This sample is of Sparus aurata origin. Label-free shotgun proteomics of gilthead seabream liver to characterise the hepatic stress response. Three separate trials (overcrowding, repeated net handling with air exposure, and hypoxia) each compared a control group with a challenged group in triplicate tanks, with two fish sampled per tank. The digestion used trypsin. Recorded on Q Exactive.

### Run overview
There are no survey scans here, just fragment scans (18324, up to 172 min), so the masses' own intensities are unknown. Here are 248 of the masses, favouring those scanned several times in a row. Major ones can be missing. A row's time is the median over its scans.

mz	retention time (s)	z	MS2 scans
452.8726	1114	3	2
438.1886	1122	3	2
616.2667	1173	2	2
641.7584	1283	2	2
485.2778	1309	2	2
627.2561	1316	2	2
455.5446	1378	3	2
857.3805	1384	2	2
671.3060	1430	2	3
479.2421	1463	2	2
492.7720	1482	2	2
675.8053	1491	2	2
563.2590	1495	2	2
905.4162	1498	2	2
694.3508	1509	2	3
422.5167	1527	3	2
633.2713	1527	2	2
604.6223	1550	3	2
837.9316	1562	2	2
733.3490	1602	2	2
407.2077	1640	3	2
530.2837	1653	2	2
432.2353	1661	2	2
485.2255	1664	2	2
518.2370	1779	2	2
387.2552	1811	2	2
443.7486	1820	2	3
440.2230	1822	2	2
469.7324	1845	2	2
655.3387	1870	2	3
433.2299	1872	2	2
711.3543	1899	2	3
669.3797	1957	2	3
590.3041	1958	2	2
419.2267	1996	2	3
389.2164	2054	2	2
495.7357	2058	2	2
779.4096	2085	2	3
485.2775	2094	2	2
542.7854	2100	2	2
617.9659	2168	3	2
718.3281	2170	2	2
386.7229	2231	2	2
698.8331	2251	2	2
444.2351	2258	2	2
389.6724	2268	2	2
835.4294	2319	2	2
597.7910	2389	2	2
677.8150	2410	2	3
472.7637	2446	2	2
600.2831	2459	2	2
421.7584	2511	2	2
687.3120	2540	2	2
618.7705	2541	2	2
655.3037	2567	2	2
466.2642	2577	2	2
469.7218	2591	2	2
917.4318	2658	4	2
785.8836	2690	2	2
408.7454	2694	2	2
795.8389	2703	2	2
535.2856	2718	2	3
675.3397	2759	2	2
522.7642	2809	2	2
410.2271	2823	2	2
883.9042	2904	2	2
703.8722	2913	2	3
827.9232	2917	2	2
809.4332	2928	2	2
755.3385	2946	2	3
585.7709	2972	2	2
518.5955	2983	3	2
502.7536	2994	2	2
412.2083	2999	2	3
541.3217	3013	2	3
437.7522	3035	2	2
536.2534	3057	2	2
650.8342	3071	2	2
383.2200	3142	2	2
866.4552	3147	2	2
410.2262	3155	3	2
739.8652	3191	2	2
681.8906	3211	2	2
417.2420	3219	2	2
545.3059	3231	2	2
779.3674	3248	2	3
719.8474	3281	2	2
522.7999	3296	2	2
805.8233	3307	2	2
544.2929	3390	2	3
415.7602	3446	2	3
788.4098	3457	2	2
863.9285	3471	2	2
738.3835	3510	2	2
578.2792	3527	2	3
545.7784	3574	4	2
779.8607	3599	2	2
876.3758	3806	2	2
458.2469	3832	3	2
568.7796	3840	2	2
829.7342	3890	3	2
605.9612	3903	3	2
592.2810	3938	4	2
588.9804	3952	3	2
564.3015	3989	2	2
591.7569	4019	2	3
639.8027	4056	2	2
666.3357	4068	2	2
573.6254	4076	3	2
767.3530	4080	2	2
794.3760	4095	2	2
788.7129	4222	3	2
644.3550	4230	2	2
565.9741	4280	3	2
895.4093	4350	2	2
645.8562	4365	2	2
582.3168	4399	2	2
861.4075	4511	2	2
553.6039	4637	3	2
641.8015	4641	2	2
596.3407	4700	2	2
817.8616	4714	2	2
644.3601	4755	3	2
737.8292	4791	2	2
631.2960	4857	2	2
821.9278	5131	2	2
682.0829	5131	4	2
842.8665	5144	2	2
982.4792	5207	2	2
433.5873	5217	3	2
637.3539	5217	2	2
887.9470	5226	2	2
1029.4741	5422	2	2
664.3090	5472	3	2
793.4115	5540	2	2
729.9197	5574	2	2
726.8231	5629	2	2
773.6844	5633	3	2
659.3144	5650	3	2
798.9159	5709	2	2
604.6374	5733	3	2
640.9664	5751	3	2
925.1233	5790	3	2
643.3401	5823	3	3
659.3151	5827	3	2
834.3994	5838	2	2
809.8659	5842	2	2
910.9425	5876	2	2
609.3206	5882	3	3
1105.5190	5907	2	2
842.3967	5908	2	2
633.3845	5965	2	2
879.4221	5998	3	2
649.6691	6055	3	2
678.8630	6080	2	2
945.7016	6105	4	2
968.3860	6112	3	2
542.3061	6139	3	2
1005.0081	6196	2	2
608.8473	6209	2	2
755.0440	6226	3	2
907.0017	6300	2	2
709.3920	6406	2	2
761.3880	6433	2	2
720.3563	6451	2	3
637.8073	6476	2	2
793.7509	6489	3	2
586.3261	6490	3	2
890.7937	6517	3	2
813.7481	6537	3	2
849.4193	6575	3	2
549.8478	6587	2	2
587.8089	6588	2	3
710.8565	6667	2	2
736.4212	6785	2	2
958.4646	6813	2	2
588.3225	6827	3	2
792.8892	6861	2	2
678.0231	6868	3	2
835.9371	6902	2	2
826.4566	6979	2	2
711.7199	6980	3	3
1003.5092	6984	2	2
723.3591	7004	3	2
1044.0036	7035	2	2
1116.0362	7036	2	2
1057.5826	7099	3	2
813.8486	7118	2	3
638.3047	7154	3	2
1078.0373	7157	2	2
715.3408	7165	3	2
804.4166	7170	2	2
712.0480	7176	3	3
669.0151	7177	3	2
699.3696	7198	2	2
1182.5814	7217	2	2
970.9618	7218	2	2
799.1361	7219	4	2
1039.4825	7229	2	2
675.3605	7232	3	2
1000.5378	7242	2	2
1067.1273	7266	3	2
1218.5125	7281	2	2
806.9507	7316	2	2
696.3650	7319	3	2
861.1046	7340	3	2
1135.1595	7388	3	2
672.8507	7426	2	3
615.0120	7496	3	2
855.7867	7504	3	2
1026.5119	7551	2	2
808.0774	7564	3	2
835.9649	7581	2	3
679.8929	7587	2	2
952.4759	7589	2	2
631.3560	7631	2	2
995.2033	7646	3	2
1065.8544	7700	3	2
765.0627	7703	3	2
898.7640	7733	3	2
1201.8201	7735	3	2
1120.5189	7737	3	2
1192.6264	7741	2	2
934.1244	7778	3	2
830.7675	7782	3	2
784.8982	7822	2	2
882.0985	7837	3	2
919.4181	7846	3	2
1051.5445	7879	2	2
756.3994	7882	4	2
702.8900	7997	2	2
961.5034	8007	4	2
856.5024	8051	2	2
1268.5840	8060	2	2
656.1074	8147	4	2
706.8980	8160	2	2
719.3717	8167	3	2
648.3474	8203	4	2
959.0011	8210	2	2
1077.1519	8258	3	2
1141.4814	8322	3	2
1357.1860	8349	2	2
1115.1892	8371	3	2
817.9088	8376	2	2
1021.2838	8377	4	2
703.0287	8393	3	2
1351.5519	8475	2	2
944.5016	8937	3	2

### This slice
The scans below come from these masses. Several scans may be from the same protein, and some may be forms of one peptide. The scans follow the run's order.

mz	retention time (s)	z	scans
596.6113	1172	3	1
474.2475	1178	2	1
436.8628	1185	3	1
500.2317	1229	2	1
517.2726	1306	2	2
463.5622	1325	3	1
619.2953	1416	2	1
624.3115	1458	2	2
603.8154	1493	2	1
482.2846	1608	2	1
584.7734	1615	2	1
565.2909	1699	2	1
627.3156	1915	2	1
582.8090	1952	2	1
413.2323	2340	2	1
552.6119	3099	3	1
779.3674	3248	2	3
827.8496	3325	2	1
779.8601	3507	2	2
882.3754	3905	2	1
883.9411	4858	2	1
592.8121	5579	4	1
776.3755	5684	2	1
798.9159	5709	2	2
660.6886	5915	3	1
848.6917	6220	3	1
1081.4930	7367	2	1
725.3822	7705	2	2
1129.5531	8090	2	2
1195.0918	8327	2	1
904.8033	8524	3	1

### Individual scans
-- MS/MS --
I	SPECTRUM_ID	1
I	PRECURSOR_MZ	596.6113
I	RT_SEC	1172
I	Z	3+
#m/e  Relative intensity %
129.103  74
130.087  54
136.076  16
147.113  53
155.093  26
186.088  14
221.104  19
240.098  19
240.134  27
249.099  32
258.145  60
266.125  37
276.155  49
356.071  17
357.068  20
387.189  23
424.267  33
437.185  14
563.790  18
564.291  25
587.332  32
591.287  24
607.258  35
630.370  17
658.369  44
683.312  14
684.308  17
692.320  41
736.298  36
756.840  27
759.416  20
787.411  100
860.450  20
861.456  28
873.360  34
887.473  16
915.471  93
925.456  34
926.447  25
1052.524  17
Annotated peaks:
  147.113 y1
  276.155 y2
  607.258 y5
  736.298 y6
  873.360 y7
  437.185 y7^2+
  424.267 b4
  587.332 b5
  658.369 b6
  787.411 b7
  915.471 b8
  1052.524 b9
  591.287 b10^2+
  692.320 b12^2+
  756.840 b13^2+
  129.103 y1-18
  130.087 y1-17
  258.145 y2-18
  387.189 y3-18
  683.312 b12-18^2+
  630.370 a6
  759.416 a7
  887.473 a8
  266.125 int. QH
  136.076 immonium Y
Leading candidate: RPAVYAEQHESDEEK [high]
Source protein: Calpain small 1a (capns1a, U5YQT2)

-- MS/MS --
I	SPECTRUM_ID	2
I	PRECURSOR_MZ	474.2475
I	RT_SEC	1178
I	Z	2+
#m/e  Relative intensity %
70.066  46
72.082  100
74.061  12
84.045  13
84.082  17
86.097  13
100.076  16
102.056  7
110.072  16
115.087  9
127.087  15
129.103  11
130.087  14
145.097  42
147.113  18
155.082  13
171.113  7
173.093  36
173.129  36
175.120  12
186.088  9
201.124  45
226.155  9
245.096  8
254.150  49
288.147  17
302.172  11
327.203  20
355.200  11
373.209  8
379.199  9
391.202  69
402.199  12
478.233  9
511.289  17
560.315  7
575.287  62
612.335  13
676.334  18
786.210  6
Annotated peaks:
  147.113 y1
  391.202 y3
  478.233 y4
  575.287 y5
  288.147 y5^2+
  676.334 y6
  173.093 b2
  373.209 b4
  129.103 y1-18
  130.087 y1-17
  327.203 y3-64
  511.289 y5-64
  612.335 y6-64
  379.199 y7-18^2+
  155.082 b2-18
  254.150 b3-18
  355.200 b4-18
  145.097 a2
  173.129 int. TV-28
  201.124 int. TV
  245.096 int. PM[Oxidation]
  302.172 int. TVT
  70.066 immonium P
  72.082 immonium V
  74.061 immonium T
  84.082 immonium K-17
Leading candidate: ATVTPSPM[Oxidation]K [high]
Source protein: Nuclear casein kinase and cyclin-dependent kinase substrate 1a (NUCKS1, A0A671VQ58)

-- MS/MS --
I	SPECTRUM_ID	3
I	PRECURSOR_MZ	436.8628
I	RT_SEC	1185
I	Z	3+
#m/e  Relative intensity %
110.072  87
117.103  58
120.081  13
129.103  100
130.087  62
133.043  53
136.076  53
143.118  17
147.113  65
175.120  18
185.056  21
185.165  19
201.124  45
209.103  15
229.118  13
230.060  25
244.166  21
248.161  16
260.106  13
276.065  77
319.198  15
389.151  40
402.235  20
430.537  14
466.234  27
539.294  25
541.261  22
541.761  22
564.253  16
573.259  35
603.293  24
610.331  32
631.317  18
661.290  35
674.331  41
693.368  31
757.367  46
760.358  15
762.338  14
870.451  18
Annotated peaks:
  147.113 y1
  248.161 y2
  319.198 y3
  466.234 y4
  603.293 y5
  674.331 y6
  260.106 b2
  129.103 y1-18
  130.087 y1-17
  402.235 y4-64
  539.294 y5-64
  610.331 y6-64
  757.367 y7-64
  870.451 y8-64
  389.151 int. C[Carbamidomethyl]DL
  110.072 immonium H
  133.043 immonium C(cam)
Leading candidate: VC[Carbamidomethyl]DLM[Oxidation]AHM[Oxidation]ATK [high]
Source protein: Glyceraldehyde-3-phosphate dehydrogenase (GAPDH, A0A671WIK2)

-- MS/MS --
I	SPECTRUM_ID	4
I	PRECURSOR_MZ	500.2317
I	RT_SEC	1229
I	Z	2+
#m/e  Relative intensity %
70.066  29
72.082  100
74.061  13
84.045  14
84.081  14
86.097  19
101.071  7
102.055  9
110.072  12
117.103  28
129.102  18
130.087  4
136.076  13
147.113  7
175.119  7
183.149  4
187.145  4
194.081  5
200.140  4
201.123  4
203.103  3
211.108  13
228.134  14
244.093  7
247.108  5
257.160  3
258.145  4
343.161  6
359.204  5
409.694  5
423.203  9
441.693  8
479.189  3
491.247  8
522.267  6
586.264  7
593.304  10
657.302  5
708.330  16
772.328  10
Annotated peaks:
  175.119 y1
  423.203 y3
  586.264 y4
  657.302 y5
  772.328 y6
  228.134 b2
  343.161 b3
  359.204 y3-64
  522.267 y4-64
  593.304 y5-64
  708.330 y6-64
  441.693 y7-18^2+
  211.108 b2-17
  200.140 a2
  244.093 int. QD
  72.082 immonium V
  74.061 immonium T
  84.045 immonium Q-17
  101.071 immonium Q
  136.076 immonium Y
Leading candidate: VQDAYTM[Oxidation]R [high]
Source protein: Histidine ammonia-lyase (HAL, A0A671U271)

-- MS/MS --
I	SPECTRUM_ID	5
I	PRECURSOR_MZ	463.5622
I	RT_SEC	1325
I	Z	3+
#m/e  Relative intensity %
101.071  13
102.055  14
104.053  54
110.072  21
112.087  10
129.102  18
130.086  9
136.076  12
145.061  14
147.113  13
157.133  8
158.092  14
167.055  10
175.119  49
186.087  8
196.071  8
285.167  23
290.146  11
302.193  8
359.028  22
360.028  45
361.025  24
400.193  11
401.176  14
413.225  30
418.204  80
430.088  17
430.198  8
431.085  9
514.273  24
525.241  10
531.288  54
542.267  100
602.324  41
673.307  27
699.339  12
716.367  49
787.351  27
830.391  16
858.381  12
Annotated peaks:
  175.119 y1
  290.146 y2
  418.204 y3
  531.288 y4
  602.324 y5
  716.367 y6
  285.167 b2
  413.225 b3
  542.267 b4
  673.307 b5
  787.351 b6
  858.381 b7
  158.092 y1-17
  400.193 y3-18
  401.176 y3-17
  699.339 y6-17
  525.241 b4-17
  514.273 a4
  830.391 a7
  186.087 int. NA
  101.071 immonium Q
  102.055 immonium E
  104.053 immonium M
  112.087 immonium R-17
Leading candidate: RQQEMNALQDR [high]
Source protein: Ribosome binding protein 1a (RRBP1, A0A671YV38)

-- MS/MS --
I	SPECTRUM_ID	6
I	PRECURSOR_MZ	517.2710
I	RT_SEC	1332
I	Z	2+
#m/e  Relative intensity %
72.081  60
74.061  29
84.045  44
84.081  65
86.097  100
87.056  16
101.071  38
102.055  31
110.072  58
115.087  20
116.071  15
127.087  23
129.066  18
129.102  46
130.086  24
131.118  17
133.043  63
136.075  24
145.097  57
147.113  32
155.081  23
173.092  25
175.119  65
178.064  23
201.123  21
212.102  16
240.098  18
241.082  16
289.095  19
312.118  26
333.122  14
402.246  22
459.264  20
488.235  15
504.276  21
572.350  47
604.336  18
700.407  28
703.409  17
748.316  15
Annotated peaks:
  175.119 y1
  402.246 y3
  572.350 y5
  700.407 y6
  173.092 b2
  333.122 b3
  155.081 b2-18
  74.061 a1
  145.097 a2
  72.081 immonium V
  84.045 immonium Q-17
  86.097 immonium L/I
  101.071 immonium Q
  133.043 immonium C(cam)
Leading candidate: TAC[Carbamidomethyl]QGLVQR via the M+1 peak [fairly high]
Source protein: Tetratricopeptide repeat protein 36 (TTC36, A0A671XVP9)

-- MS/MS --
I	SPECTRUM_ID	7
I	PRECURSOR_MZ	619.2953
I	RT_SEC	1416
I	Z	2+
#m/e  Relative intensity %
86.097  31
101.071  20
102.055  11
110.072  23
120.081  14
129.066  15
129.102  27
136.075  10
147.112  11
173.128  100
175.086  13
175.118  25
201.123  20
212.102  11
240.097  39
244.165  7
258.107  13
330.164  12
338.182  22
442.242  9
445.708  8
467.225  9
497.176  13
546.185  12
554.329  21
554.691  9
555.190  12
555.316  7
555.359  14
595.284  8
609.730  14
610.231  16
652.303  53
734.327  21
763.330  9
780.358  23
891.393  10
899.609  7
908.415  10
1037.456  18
Annotated peaks:
  175.118 y1
  338.182 y2
  467.225 y3
  595.284 y4
  652.303 y5
  780.358 y6
  908.415 y7
  1037.456 y8
  201.123 b2
  330.164 b3
  763.330 y6-17
  891.393 y7-17
  445.708 y7-18^2+
  173.128 a2
  240.097 int. EQ-18
  258.107 int. EQ
  86.097 immonium L/I
  101.071 immonium Q
  102.055 immonium E
  136.075 immonium Y
Leading candidate: SIEQQGQEYR [high]
Source protein: Keratin 15 (krt94, A0A671TYG4) (or a close relative)

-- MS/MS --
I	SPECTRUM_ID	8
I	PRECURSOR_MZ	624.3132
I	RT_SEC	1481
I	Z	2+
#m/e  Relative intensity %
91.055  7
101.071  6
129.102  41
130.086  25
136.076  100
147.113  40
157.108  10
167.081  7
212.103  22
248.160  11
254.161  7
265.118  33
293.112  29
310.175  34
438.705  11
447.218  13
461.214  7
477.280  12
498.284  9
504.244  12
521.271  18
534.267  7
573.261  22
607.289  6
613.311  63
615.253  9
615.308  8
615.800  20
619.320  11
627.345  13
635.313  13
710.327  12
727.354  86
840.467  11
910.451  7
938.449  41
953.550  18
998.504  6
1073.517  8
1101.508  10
Annotated peaks:
  147.113 y1
  310.175 y2
  521.271 y4
  635.313 y5
  254.161 b2
  498.284 b4
  613.311 b5
  727.354 b6
  938.449 b8
  1101.508 b9
  129.102 y1-18
  130.086 y1-17
  504.244 y4-17
  710.327 b6-17
  461.214 b8-17^2+
  910.451 a8
  1073.517 a9
  615.308 parent-18^2+
  615.800 parent-17^2+
  212.103 int. NP
  136.076 immonium Y
Leading candidate: RPMIDNPNYK [high]
Source protein: Calnexin (CANX, A0A671UDM8)

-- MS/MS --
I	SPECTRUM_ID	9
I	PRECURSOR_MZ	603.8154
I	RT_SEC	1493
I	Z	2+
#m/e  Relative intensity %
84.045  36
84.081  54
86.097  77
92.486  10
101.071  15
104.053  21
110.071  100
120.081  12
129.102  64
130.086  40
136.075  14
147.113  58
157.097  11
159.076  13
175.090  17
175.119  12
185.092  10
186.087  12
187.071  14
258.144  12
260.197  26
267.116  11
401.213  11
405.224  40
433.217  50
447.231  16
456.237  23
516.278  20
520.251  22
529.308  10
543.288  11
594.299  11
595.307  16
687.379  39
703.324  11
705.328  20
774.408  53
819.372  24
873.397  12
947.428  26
Annotated peaks:
  147.113 y1
  260.197 y2
  687.379 y6
  774.408 y7
  456.237 y8^2+
  433.217 b4
  520.251 b5
  705.328 b7
  819.372 b8
  947.428 b9
  129.102 y1-18
  130.086 y1-17
  447.231 y8-18^2+
  84.045 a1
  405.224 a4
  595.307 parent-17^2+
  186.087 int. GQ
  84.081 immonium K-17
  86.097 immonium L/I
  101.071 immonium Q
  110.071 immonium H
Leading candidate: [Gln->pyro-Glu]-QALHSGQNQLK [high]
Source protein: Delta-1-pyrroline-5-carboxylate synthase (ALDH18A1, A0A671WVP4)

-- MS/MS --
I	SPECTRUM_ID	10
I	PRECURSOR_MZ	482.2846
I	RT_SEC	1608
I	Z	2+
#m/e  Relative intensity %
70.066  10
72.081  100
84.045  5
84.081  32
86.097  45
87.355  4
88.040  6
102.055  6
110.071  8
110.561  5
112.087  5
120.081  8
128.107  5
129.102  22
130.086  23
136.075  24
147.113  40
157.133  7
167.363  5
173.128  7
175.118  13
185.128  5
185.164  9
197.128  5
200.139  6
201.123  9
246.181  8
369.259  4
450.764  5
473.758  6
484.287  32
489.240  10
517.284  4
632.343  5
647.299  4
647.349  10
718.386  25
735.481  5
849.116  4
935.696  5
Annotated peaks:
  147.113 y1
  246.181 y2
  369.259 b3
  484.287 b4
  647.349 b5
  718.386 b6
  129.102 y1-18
  130.086 y1-17
  72.081 immonium V
  84.081 immonium K-17
  86.097 immonium L/I
  88.040 immonium D
  112.087 immonium R-17
  136.075 immonium Y
Leading candidate: RVIDYAVK [medium]
Source protein: Electron transfer flavoprotein subunit beta (ETFB, A0A671Y1S7), if the peptide is right

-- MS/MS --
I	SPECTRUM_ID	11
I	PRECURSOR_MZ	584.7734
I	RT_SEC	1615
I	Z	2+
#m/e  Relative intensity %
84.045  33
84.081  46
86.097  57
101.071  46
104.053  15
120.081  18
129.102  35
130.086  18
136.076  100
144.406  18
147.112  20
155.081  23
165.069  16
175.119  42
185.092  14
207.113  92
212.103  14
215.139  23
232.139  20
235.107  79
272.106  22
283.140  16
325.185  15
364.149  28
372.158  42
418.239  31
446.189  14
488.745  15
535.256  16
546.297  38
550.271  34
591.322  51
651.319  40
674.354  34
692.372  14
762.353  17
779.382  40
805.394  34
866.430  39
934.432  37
Annotated peaks:
  175.119 y1
  232.139 y2
  418.239 y4
  546.297 y5
  674.354 y6
  805.394 y7
  934.432 y8
  235.107 b2
  364.149 b3
  207.113 a2
  84.045 immonium E-18
  101.071 immonium Q
  104.053 immonium M
  136.076 immonium Y
Leading candidate: YAEMQQSVGR [high]
Source protein: a variant or close relative of Cytoskeletal type II keratin 8 (A0A1S6JYS2)

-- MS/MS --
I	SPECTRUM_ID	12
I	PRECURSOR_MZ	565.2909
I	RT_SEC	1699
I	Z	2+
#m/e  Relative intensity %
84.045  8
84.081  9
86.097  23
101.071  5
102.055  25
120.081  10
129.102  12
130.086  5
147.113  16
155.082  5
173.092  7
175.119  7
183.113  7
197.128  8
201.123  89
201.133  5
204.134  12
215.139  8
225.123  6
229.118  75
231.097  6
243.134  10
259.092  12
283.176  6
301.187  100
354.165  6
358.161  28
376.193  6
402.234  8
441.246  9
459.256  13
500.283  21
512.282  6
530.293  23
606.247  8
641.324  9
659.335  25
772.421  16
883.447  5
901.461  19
Annotated peaks:
  147.113 y1
  204.134 y2
  301.187 y3
  402.234 y4
  459.256 y5
  530.293 y6
  659.335 y7
  772.421 y8
  901.461 y9
  229.118 b2
  358.161 b3
  129.102 y1-18
  130.086 y1-17
  283.176 y3-18
  441.246 y5-18
  512.282 y6-18
  641.324 y7-18
  883.447 y9-18
  201.123 a2
  155.082 int. PG
  215.139 int. EL-28
  225.123 int. EL-18
  231.097 int. EE-28
  243.134 int. EL
  259.092 int. EE
  84.045 immonium E-18
  84.081 immonium K-17
  86.097 immonium L/I
  102.055 immonium E
Leading candidate: VEELEAGTPGK [high]
Source protein: thioredoxin-disulfide reductase (NADPH) (TXNRD3, A0A671UZH0)

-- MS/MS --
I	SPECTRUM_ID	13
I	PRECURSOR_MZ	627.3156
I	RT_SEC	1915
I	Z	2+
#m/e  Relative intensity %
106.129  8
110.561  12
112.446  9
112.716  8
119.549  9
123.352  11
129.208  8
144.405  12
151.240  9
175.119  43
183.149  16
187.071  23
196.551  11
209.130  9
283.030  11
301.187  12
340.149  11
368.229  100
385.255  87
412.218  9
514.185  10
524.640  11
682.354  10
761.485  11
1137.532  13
Annotated peaks: no assignments
Leading candidate: no confident match

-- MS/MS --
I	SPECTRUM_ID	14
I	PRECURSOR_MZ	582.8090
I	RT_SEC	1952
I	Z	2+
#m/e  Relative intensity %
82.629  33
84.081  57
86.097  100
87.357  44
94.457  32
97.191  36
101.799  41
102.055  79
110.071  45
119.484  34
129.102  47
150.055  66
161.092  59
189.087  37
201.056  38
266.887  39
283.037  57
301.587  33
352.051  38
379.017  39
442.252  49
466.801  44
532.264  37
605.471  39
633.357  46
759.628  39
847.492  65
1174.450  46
Annotated peaks:
  633.357 y6
  847.492 y8
  189.087 b2
  532.264 b5
  129.102 y1-18
  161.092 a2
  84.081 immonium K-17
  86.097 immonium L/I
  102.055 immonium E
Leading candidate: TSETLSQASLK [fairly high]
Source protein: Tumor protein D52 (tpd52, A0A671U4S1)

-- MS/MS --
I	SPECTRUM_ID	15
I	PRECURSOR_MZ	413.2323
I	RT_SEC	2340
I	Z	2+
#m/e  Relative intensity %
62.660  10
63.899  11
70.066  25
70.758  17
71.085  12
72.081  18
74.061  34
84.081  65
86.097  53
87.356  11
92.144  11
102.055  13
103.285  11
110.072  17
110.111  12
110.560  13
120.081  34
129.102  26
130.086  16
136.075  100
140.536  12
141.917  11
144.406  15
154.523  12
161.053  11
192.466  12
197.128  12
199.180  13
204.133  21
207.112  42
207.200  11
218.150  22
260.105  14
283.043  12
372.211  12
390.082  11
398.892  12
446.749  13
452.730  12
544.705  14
Annotated peaks: no assignments
Leading candidate: unknown

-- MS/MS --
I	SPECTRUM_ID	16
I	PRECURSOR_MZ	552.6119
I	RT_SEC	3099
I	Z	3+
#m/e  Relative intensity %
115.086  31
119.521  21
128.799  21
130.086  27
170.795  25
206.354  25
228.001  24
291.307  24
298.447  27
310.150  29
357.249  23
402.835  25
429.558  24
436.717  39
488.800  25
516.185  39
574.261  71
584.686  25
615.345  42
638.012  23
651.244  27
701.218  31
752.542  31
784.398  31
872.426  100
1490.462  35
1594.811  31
Annotated peaks:
  357.249 y3
  615.345 y6
  872.426 y8
  436.717 y8^2+
  310.150 b3
  574.261 b5
  784.398 b7
  130.086 y1-17
  516.185 int. PC[Carbamidomethyl]GSN
Leading candidate: TAHYTPLPC[Carbamidomethyl]GSNPLK [fairly high]
Source protein: H/ACA ribonucleoprotein complex subunit DKC1 (dkc1, A0A671YGE6)

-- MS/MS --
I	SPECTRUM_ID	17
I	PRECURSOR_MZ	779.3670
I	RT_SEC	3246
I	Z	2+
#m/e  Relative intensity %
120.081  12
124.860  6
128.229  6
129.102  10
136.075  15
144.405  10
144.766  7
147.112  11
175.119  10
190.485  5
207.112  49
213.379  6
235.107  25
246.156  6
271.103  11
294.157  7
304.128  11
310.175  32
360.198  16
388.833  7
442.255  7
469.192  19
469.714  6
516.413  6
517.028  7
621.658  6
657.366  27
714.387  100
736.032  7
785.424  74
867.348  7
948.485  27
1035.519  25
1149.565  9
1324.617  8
Annotated peaks:
  175.119 y1
  246.156 y2
  360.198 y3
  657.366 y6
  714.387 y7
  785.424 y8
  948.485 y9
  1035.519 y10
  1149.565 y11
  235.107 b2
  304.128 b3-18
  207.112 a2
  120.081 immonium F
  136.075 immonium Y
Leading candidate: SFSSNSYAGPSINAR [high]
Source protein: Cytoskeletal type II keratin 8 (A0A1S6JYS2)

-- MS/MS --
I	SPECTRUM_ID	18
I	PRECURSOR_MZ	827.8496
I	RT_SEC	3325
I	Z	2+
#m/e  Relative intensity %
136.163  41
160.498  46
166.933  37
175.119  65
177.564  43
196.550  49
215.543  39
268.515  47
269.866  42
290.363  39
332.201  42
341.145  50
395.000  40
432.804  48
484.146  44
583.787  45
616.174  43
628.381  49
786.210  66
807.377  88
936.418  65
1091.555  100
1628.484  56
Annotated peaks:
  175.119 y1
  807.377 y6
  936.418 y7
Leading candidate: TEEEVMEIC[Carbamidomethyl]ETER [fairly high]
Source protein: Zgc:77151 (zgc:77151, A0A671VAQ3)

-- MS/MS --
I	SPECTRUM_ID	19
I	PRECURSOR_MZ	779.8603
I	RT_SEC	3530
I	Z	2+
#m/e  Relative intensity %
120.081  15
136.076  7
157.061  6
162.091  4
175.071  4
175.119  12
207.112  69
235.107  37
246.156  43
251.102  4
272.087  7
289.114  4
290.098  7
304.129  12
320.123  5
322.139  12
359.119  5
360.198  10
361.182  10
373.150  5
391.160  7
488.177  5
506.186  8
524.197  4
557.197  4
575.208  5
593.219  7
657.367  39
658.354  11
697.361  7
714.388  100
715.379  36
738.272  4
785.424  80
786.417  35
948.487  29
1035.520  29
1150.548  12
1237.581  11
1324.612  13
Compared with scan 17, this peptide measures about 0.99 Da heavier. Shared peaks include that scan's y1, y2, y3, y6, y7, y8, y9 and y10. Moved by the same mass: that scan's y11 to 1150.548.
Annotated peaks:
  175.119 y1
  246.156 y2
  360.198 y3
  657.367 y6
  714.388 y7
  785.424 y8
  948.487 y9
  1035.520 y10
  1150.548 y11
  1237.581 y12
  1324.612 y13
  235.107 b2
  322.139 b3
  524.197 b5
  697.361 y7-17
  304.129 b3-18
  391.160 b4-18
  506.186 b5-18
  593.219 b6-18
  207.112 a2
  157.061 int. SS-18
  175.071 int. SS
  251.102 int. SY
  272.087 int. SSN[Deamidated]-18
  290.098 int. SSN[Deamidated]
  120.081 immonium F
  136.076 immonium Y
Leading candidate: SFSSN[Deamidated]SYAGPSINAR [high]
Source protein: Cytoskeletal type II keratin 8 (A0A1S6JYS2)

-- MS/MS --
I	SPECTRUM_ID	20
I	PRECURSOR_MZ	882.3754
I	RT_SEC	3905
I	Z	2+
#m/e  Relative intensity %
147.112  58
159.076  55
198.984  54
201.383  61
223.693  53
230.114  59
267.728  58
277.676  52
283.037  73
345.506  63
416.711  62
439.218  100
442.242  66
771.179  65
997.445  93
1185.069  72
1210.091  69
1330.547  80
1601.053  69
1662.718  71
Annotated peaks:
  147.112 y1
  439.218 y3
  997.445 y9
  1330.547 y12
  159.076 b2
  230.114 b3
Leading candidate: SAAGFSDMDSPTSAYEK [fairly high]
Source protein: Hematopoietic cell-specific Lyn substrate 1 (hcls1, A0A671W328)

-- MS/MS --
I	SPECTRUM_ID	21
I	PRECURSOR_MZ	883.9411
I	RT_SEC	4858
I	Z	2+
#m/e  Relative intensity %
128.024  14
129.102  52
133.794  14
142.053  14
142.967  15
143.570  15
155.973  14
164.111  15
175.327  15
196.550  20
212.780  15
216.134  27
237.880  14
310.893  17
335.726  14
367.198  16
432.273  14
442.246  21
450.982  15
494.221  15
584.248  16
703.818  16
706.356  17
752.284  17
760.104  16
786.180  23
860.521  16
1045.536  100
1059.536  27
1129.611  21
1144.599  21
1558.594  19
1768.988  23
Annotated peaks:
  706.356 y6
  1045.536 y9
  1144.599 y10
  216.134 b2
  494.221 b4
  129.102 y1-18
Leading candidate: SKYDEVPELLSETEK [fairly high]
Source protein: Bifunctional purine biosynthesis protein ATIC (ATIC, A0A671WYC6)

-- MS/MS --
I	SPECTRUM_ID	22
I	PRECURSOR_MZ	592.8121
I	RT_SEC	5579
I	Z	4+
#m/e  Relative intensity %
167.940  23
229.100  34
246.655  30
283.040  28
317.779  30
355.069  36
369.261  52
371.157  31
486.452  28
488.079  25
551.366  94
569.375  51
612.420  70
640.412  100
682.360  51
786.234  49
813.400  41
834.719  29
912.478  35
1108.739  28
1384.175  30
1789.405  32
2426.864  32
Annotated peaks:
  682.360 y6
  813.400 y7
  369.261 b3
  569.375 b5
  640.412 b6
  551.366 b5-18
  612.420 a6
  229.100 int. PM
  371.157 int. PSAD
Leading candidate: RVIISAPSADAPMFVMGVNHQK [fairly high]
Source protein: Glyceraldehyde-3-phosphate dehydrogenase (GAPDH, A0A671WIK2)

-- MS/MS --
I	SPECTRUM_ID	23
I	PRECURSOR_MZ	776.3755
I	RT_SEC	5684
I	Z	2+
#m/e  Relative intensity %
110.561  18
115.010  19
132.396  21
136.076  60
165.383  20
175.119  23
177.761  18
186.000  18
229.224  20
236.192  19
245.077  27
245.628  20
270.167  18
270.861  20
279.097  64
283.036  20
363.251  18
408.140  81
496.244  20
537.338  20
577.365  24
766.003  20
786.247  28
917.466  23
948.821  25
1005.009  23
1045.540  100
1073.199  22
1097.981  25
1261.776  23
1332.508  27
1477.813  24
Annotated peaks:
  1045.540 y9
  279.097 b2
  408.140 b3
  136.076 immonium Y
Leading candidate: YDEVPELLSETEK [fairly high]
Source protein: Bifunctional purine biosynthesis protein ATIC (ATIC, A0A671WYC6)

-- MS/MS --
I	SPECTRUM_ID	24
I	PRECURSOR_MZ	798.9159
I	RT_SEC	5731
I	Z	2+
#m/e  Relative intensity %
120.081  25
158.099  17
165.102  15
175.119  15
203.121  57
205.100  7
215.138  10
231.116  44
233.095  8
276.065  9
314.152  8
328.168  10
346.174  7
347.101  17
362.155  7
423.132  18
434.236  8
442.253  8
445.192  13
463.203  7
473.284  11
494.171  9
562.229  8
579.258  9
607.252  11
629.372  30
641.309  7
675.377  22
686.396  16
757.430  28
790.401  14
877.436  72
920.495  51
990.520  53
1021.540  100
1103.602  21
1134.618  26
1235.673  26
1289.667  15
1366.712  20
Annotated peaks:
  175.119 y1
  473.284 y4
  629.372 y6
  757.430 y7
  920.495 y8
  1021.540 y9
  1134.618 y10
  1235.673 y11
  1366.712 y12
  231.116 b2
  362.155 b3
  463.203 b4
  445.192 b4-18
  203.121 a2
  790.401 parent-17^2+
  205.100 int. MT-28
  215.138 int. TL
  233.095 int. MT
Leading candidate: MVMTLTYQGVQAVR [high]
Source protein: Cellular retinoic acid-binding protein 1 (FABP7, A0A671TSV1)

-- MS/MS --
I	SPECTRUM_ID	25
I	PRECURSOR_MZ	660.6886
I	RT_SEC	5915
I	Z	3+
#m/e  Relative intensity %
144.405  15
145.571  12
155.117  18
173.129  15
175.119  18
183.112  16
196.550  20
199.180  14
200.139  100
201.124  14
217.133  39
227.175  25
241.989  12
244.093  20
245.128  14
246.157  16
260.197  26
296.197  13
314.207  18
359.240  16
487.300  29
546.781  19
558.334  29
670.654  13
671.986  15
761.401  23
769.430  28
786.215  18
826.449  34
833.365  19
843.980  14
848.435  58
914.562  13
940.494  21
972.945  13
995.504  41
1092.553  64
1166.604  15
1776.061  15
Annotated peaks:
  175.119 y1
  246.157 y2
  359.240 y3
  487.300 y4
  558.334 y5
  769.430 y7
  826.449 y8
  940.494 y9
  227.175 b2
  314.207 b3
  296.197 b3-18
  199.180 a2
Leading candidate: ILSLQDQLENGPNAQLAR [high]
Source protein: Ribosome binding protein 1a (RRBP1, A0A671YV38)

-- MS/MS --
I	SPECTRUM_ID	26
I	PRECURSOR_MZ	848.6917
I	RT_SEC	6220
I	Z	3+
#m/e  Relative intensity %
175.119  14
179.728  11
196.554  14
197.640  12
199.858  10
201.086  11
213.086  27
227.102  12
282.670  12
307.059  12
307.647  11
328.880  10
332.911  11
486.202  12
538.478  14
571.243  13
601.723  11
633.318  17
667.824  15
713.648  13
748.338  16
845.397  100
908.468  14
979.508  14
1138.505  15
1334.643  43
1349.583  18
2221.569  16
Annotated peaks:
  175.119 y1
  633.318 y5
  748.338 y6
  845.397 y7
  1349.583 y11
Leading candidate: NGNYC[Carbamidomethyl]VLQMDPDYEPDETEVR [fairly high]
Source protein: Bifunctional purine biosynthesis protein ATIC (ATIC, A0A671WYC6)

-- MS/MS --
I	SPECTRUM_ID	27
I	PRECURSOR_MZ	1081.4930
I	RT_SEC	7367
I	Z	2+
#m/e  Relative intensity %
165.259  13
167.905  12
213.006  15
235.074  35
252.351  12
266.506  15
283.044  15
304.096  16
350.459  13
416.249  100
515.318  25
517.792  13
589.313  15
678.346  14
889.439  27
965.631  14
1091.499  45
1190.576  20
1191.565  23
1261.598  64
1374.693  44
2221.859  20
Annotated peaks:
  416.249 y4
  515.318 y5
  889.439 y8
  1091.499 y10
  1190.576 y11
  1261.598 y12
  1374.693 y13
  235.074 b2
  304.096 b3-18
Leading candidate: M[Oxidation]SSFGDFIAVSDVC[Carbamidomethyl]DVPTAK [fairly high]
Source protein: Bifunctional purine biosynthesis protein ATIC (ATIC, A0A671WYC6)

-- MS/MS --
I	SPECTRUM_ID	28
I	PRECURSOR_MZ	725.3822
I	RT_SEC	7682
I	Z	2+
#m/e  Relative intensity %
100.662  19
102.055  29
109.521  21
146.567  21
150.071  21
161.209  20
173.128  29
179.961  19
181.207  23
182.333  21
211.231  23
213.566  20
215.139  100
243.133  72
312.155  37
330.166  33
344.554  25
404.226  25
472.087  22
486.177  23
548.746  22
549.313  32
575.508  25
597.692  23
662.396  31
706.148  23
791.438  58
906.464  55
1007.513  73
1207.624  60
Annotated peaks:
  549.313 y4
  662.396 y5
  791.438 y6
  906.464 y7
  1007.513 y8
  1207.624 y10
  243.133 b2
  330.166 b3
  312.155 b3-18
  215.139 a2
  102.055 immonium E
Leading candidate: LESLTDEINFLR [high]
Source protein: Cytoskeletal type II keratin 8 (A0A1S6JYS2)

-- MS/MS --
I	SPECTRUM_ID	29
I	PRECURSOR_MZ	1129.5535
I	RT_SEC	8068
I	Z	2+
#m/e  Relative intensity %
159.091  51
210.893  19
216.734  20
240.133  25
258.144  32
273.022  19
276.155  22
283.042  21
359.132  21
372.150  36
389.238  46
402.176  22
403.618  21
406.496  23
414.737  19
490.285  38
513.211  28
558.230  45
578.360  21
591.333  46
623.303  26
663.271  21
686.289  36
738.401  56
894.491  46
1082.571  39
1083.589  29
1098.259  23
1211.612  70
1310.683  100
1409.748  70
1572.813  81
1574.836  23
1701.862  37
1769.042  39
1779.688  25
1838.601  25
Annotated peaks:
  276.155 y2
  389.238 y3
  490.285 y4
  591.333 y5
  738.401 y6
  894.491 y8
  1082.571 y10
  1211.612 y11
  1310.683 y12
  1409.748 y13
  1572.813 y14
  359.132 b3
  558.230 b6
  686.289 b7
  258.144 y2-18
  159.091 immonium W
Leading candidate: WGDAGAQYVVESTGVFTTIEK [high]
Source protein: Glyceraldehyde-3-phosphate dehydrogenase (GAPDH, A0A671WIK2)

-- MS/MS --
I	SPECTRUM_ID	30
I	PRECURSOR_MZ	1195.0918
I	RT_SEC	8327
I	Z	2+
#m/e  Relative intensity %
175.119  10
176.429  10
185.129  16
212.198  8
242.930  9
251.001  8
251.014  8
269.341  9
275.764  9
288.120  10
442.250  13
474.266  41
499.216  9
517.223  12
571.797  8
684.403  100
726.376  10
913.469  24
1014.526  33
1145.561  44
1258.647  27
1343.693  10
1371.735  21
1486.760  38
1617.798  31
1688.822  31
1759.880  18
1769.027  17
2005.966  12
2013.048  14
Annotated peaks: no assignments
Leading candidate: no peptide assigned

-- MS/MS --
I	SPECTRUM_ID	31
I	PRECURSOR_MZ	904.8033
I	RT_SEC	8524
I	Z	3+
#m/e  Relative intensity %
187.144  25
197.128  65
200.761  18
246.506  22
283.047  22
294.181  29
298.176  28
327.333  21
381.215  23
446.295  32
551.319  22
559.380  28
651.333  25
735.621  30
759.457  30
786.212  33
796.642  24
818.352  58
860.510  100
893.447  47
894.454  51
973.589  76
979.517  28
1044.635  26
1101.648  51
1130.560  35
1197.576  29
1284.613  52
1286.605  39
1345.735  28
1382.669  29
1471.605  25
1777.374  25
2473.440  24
Annotated peaks:
  446.295 y4
  559.380 y5
  759.457 y7
  860.510 y8
  973.589 y9
  1044.635 y10
  1101.648 y11
  818.352 b7
  294.181 int. PPV
  381.215 int. PPVS
  551.319 int. PPVSVA
Leading candidate: VLSC[Carbamidomethyl]C[Carbamidomethyl]PTPPVSVADQGAITEAISVLK [fairly high]
Source protein: 2-hydroxyacyl-CoA lyase 1 (HACL1, A0A671UPI0)

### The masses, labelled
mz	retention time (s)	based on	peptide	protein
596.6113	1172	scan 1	RPAVYAEQHESDEEK	capns1a
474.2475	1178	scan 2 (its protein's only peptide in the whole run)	ATVTPSPM[Oxidation]K	NUCKS1 (rests on one peptide)
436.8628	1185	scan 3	VC[Carbamidomethyl]DLM[Oxidation]AHM[Oxidation]ATK	GAPDH
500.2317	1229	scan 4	VQDAYTM[Oxidation]R	HAL
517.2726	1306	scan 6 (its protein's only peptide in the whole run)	TAC[Carbamidomethyl]QGLVQR via the M+1 peak	TTC36 (rests on one peptide)
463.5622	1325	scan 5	RQQEMNALQDR	RRBP1
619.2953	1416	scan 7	SIEQQGQEYR	krt94 (or a close relative)
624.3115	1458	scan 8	RPMIDNPNYK	CANX
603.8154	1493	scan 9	[Gln->pyro-Glu]-QALHSGQNQLK	ALDH18A1
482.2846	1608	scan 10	RVIDYAVK (uncertain)	ETFB, if the peptide is right
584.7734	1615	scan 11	YAEMQQSVGR	a variant or close relative of Cytoskeletal type II keratin 8 (A0A1S6JYS2)
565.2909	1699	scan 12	VEELEAGTPGK	TXNRD3
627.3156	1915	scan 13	unknown	-
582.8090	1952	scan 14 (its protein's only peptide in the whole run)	TSETLSQASLK	tpd52 (rests on one peptide)
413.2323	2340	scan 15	unknown	-
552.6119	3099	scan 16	TAHYTPLPC[Carbamidomethyl]GSNPLK	dkc1
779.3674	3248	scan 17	SFSSNSYAGPSINAR	Cytoskeletal type II keratin 8 (A0A1S6JYS2)
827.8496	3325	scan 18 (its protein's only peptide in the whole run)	TEEEVMEIC[Carbamidomethyl]ETER	Zgc:77151 (A0A671VAQ3) (rests on one peptide)
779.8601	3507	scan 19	SFSSN[Deamidated]SYAGPSINAR	Cytoskeletal type II keratin 8 (A0A1S6JYS2)
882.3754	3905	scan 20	SAAGFSDMDSPTSAYEK	hcls1
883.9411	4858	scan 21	SKYDEVPELLSETEK	ATIC
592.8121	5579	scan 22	RVIISAPSADAPMFVMGVNHQK	GAPDH
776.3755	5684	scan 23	YDEVPELLSETEK	ATIC
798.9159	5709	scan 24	MVMTLTYQGVQAVR	FABP7
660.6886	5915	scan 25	ILSLQDQLENGPNAQLAR	RRBP1
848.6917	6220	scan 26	NGNYC[Carbamidomethyl]VLQMDPDYEPDETEVR	ATIC
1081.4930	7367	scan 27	M[Oxidation]SSFGDFIAVSDVC[Carbamidomethyl]DVPTAK	ATIC
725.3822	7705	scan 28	LESLTDEINFLR	Cytoskeletal type II keratin 8 (A0A1S6JYS2)
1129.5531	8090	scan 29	WGDAGAQYVVESTGVFTTIEK	GAPDH
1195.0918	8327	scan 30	unknown	-
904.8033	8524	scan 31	VLSC[Carbamidomethyl]C[Carbamidomethyl]PTPPVSVADQGAITEAISVLK	HACL1

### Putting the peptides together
- Scans 3, 22 and 29: 3 peptides of Glyceraldehyde-3-phosphate dehydrogenase (GAPDH, A0A671WIK2). These scans cover residues 85-105, 116-137 and 322-332 of its 333 residues.
- Scans 5 and 25: 2 peptides of Ribosome binding protein 1a (RRBP1, A0A671YV38). These scans cover residues 416-426 and 445-462 of its 1092 residues.
- Scans 11, 17, 19 and 28: 3 peptides of Cytoskeletal type II keratin 8 (A0A1S6JYS2) or of its close relatives.
- Scans 21, 23, 26 and 27: 4 peptides of Bifunctional purine biosynthesis protein ATIC (ATIC, A0A671WYC6). These scans cover residues 312-331, 359-379 and 509-523 of its 591 residues.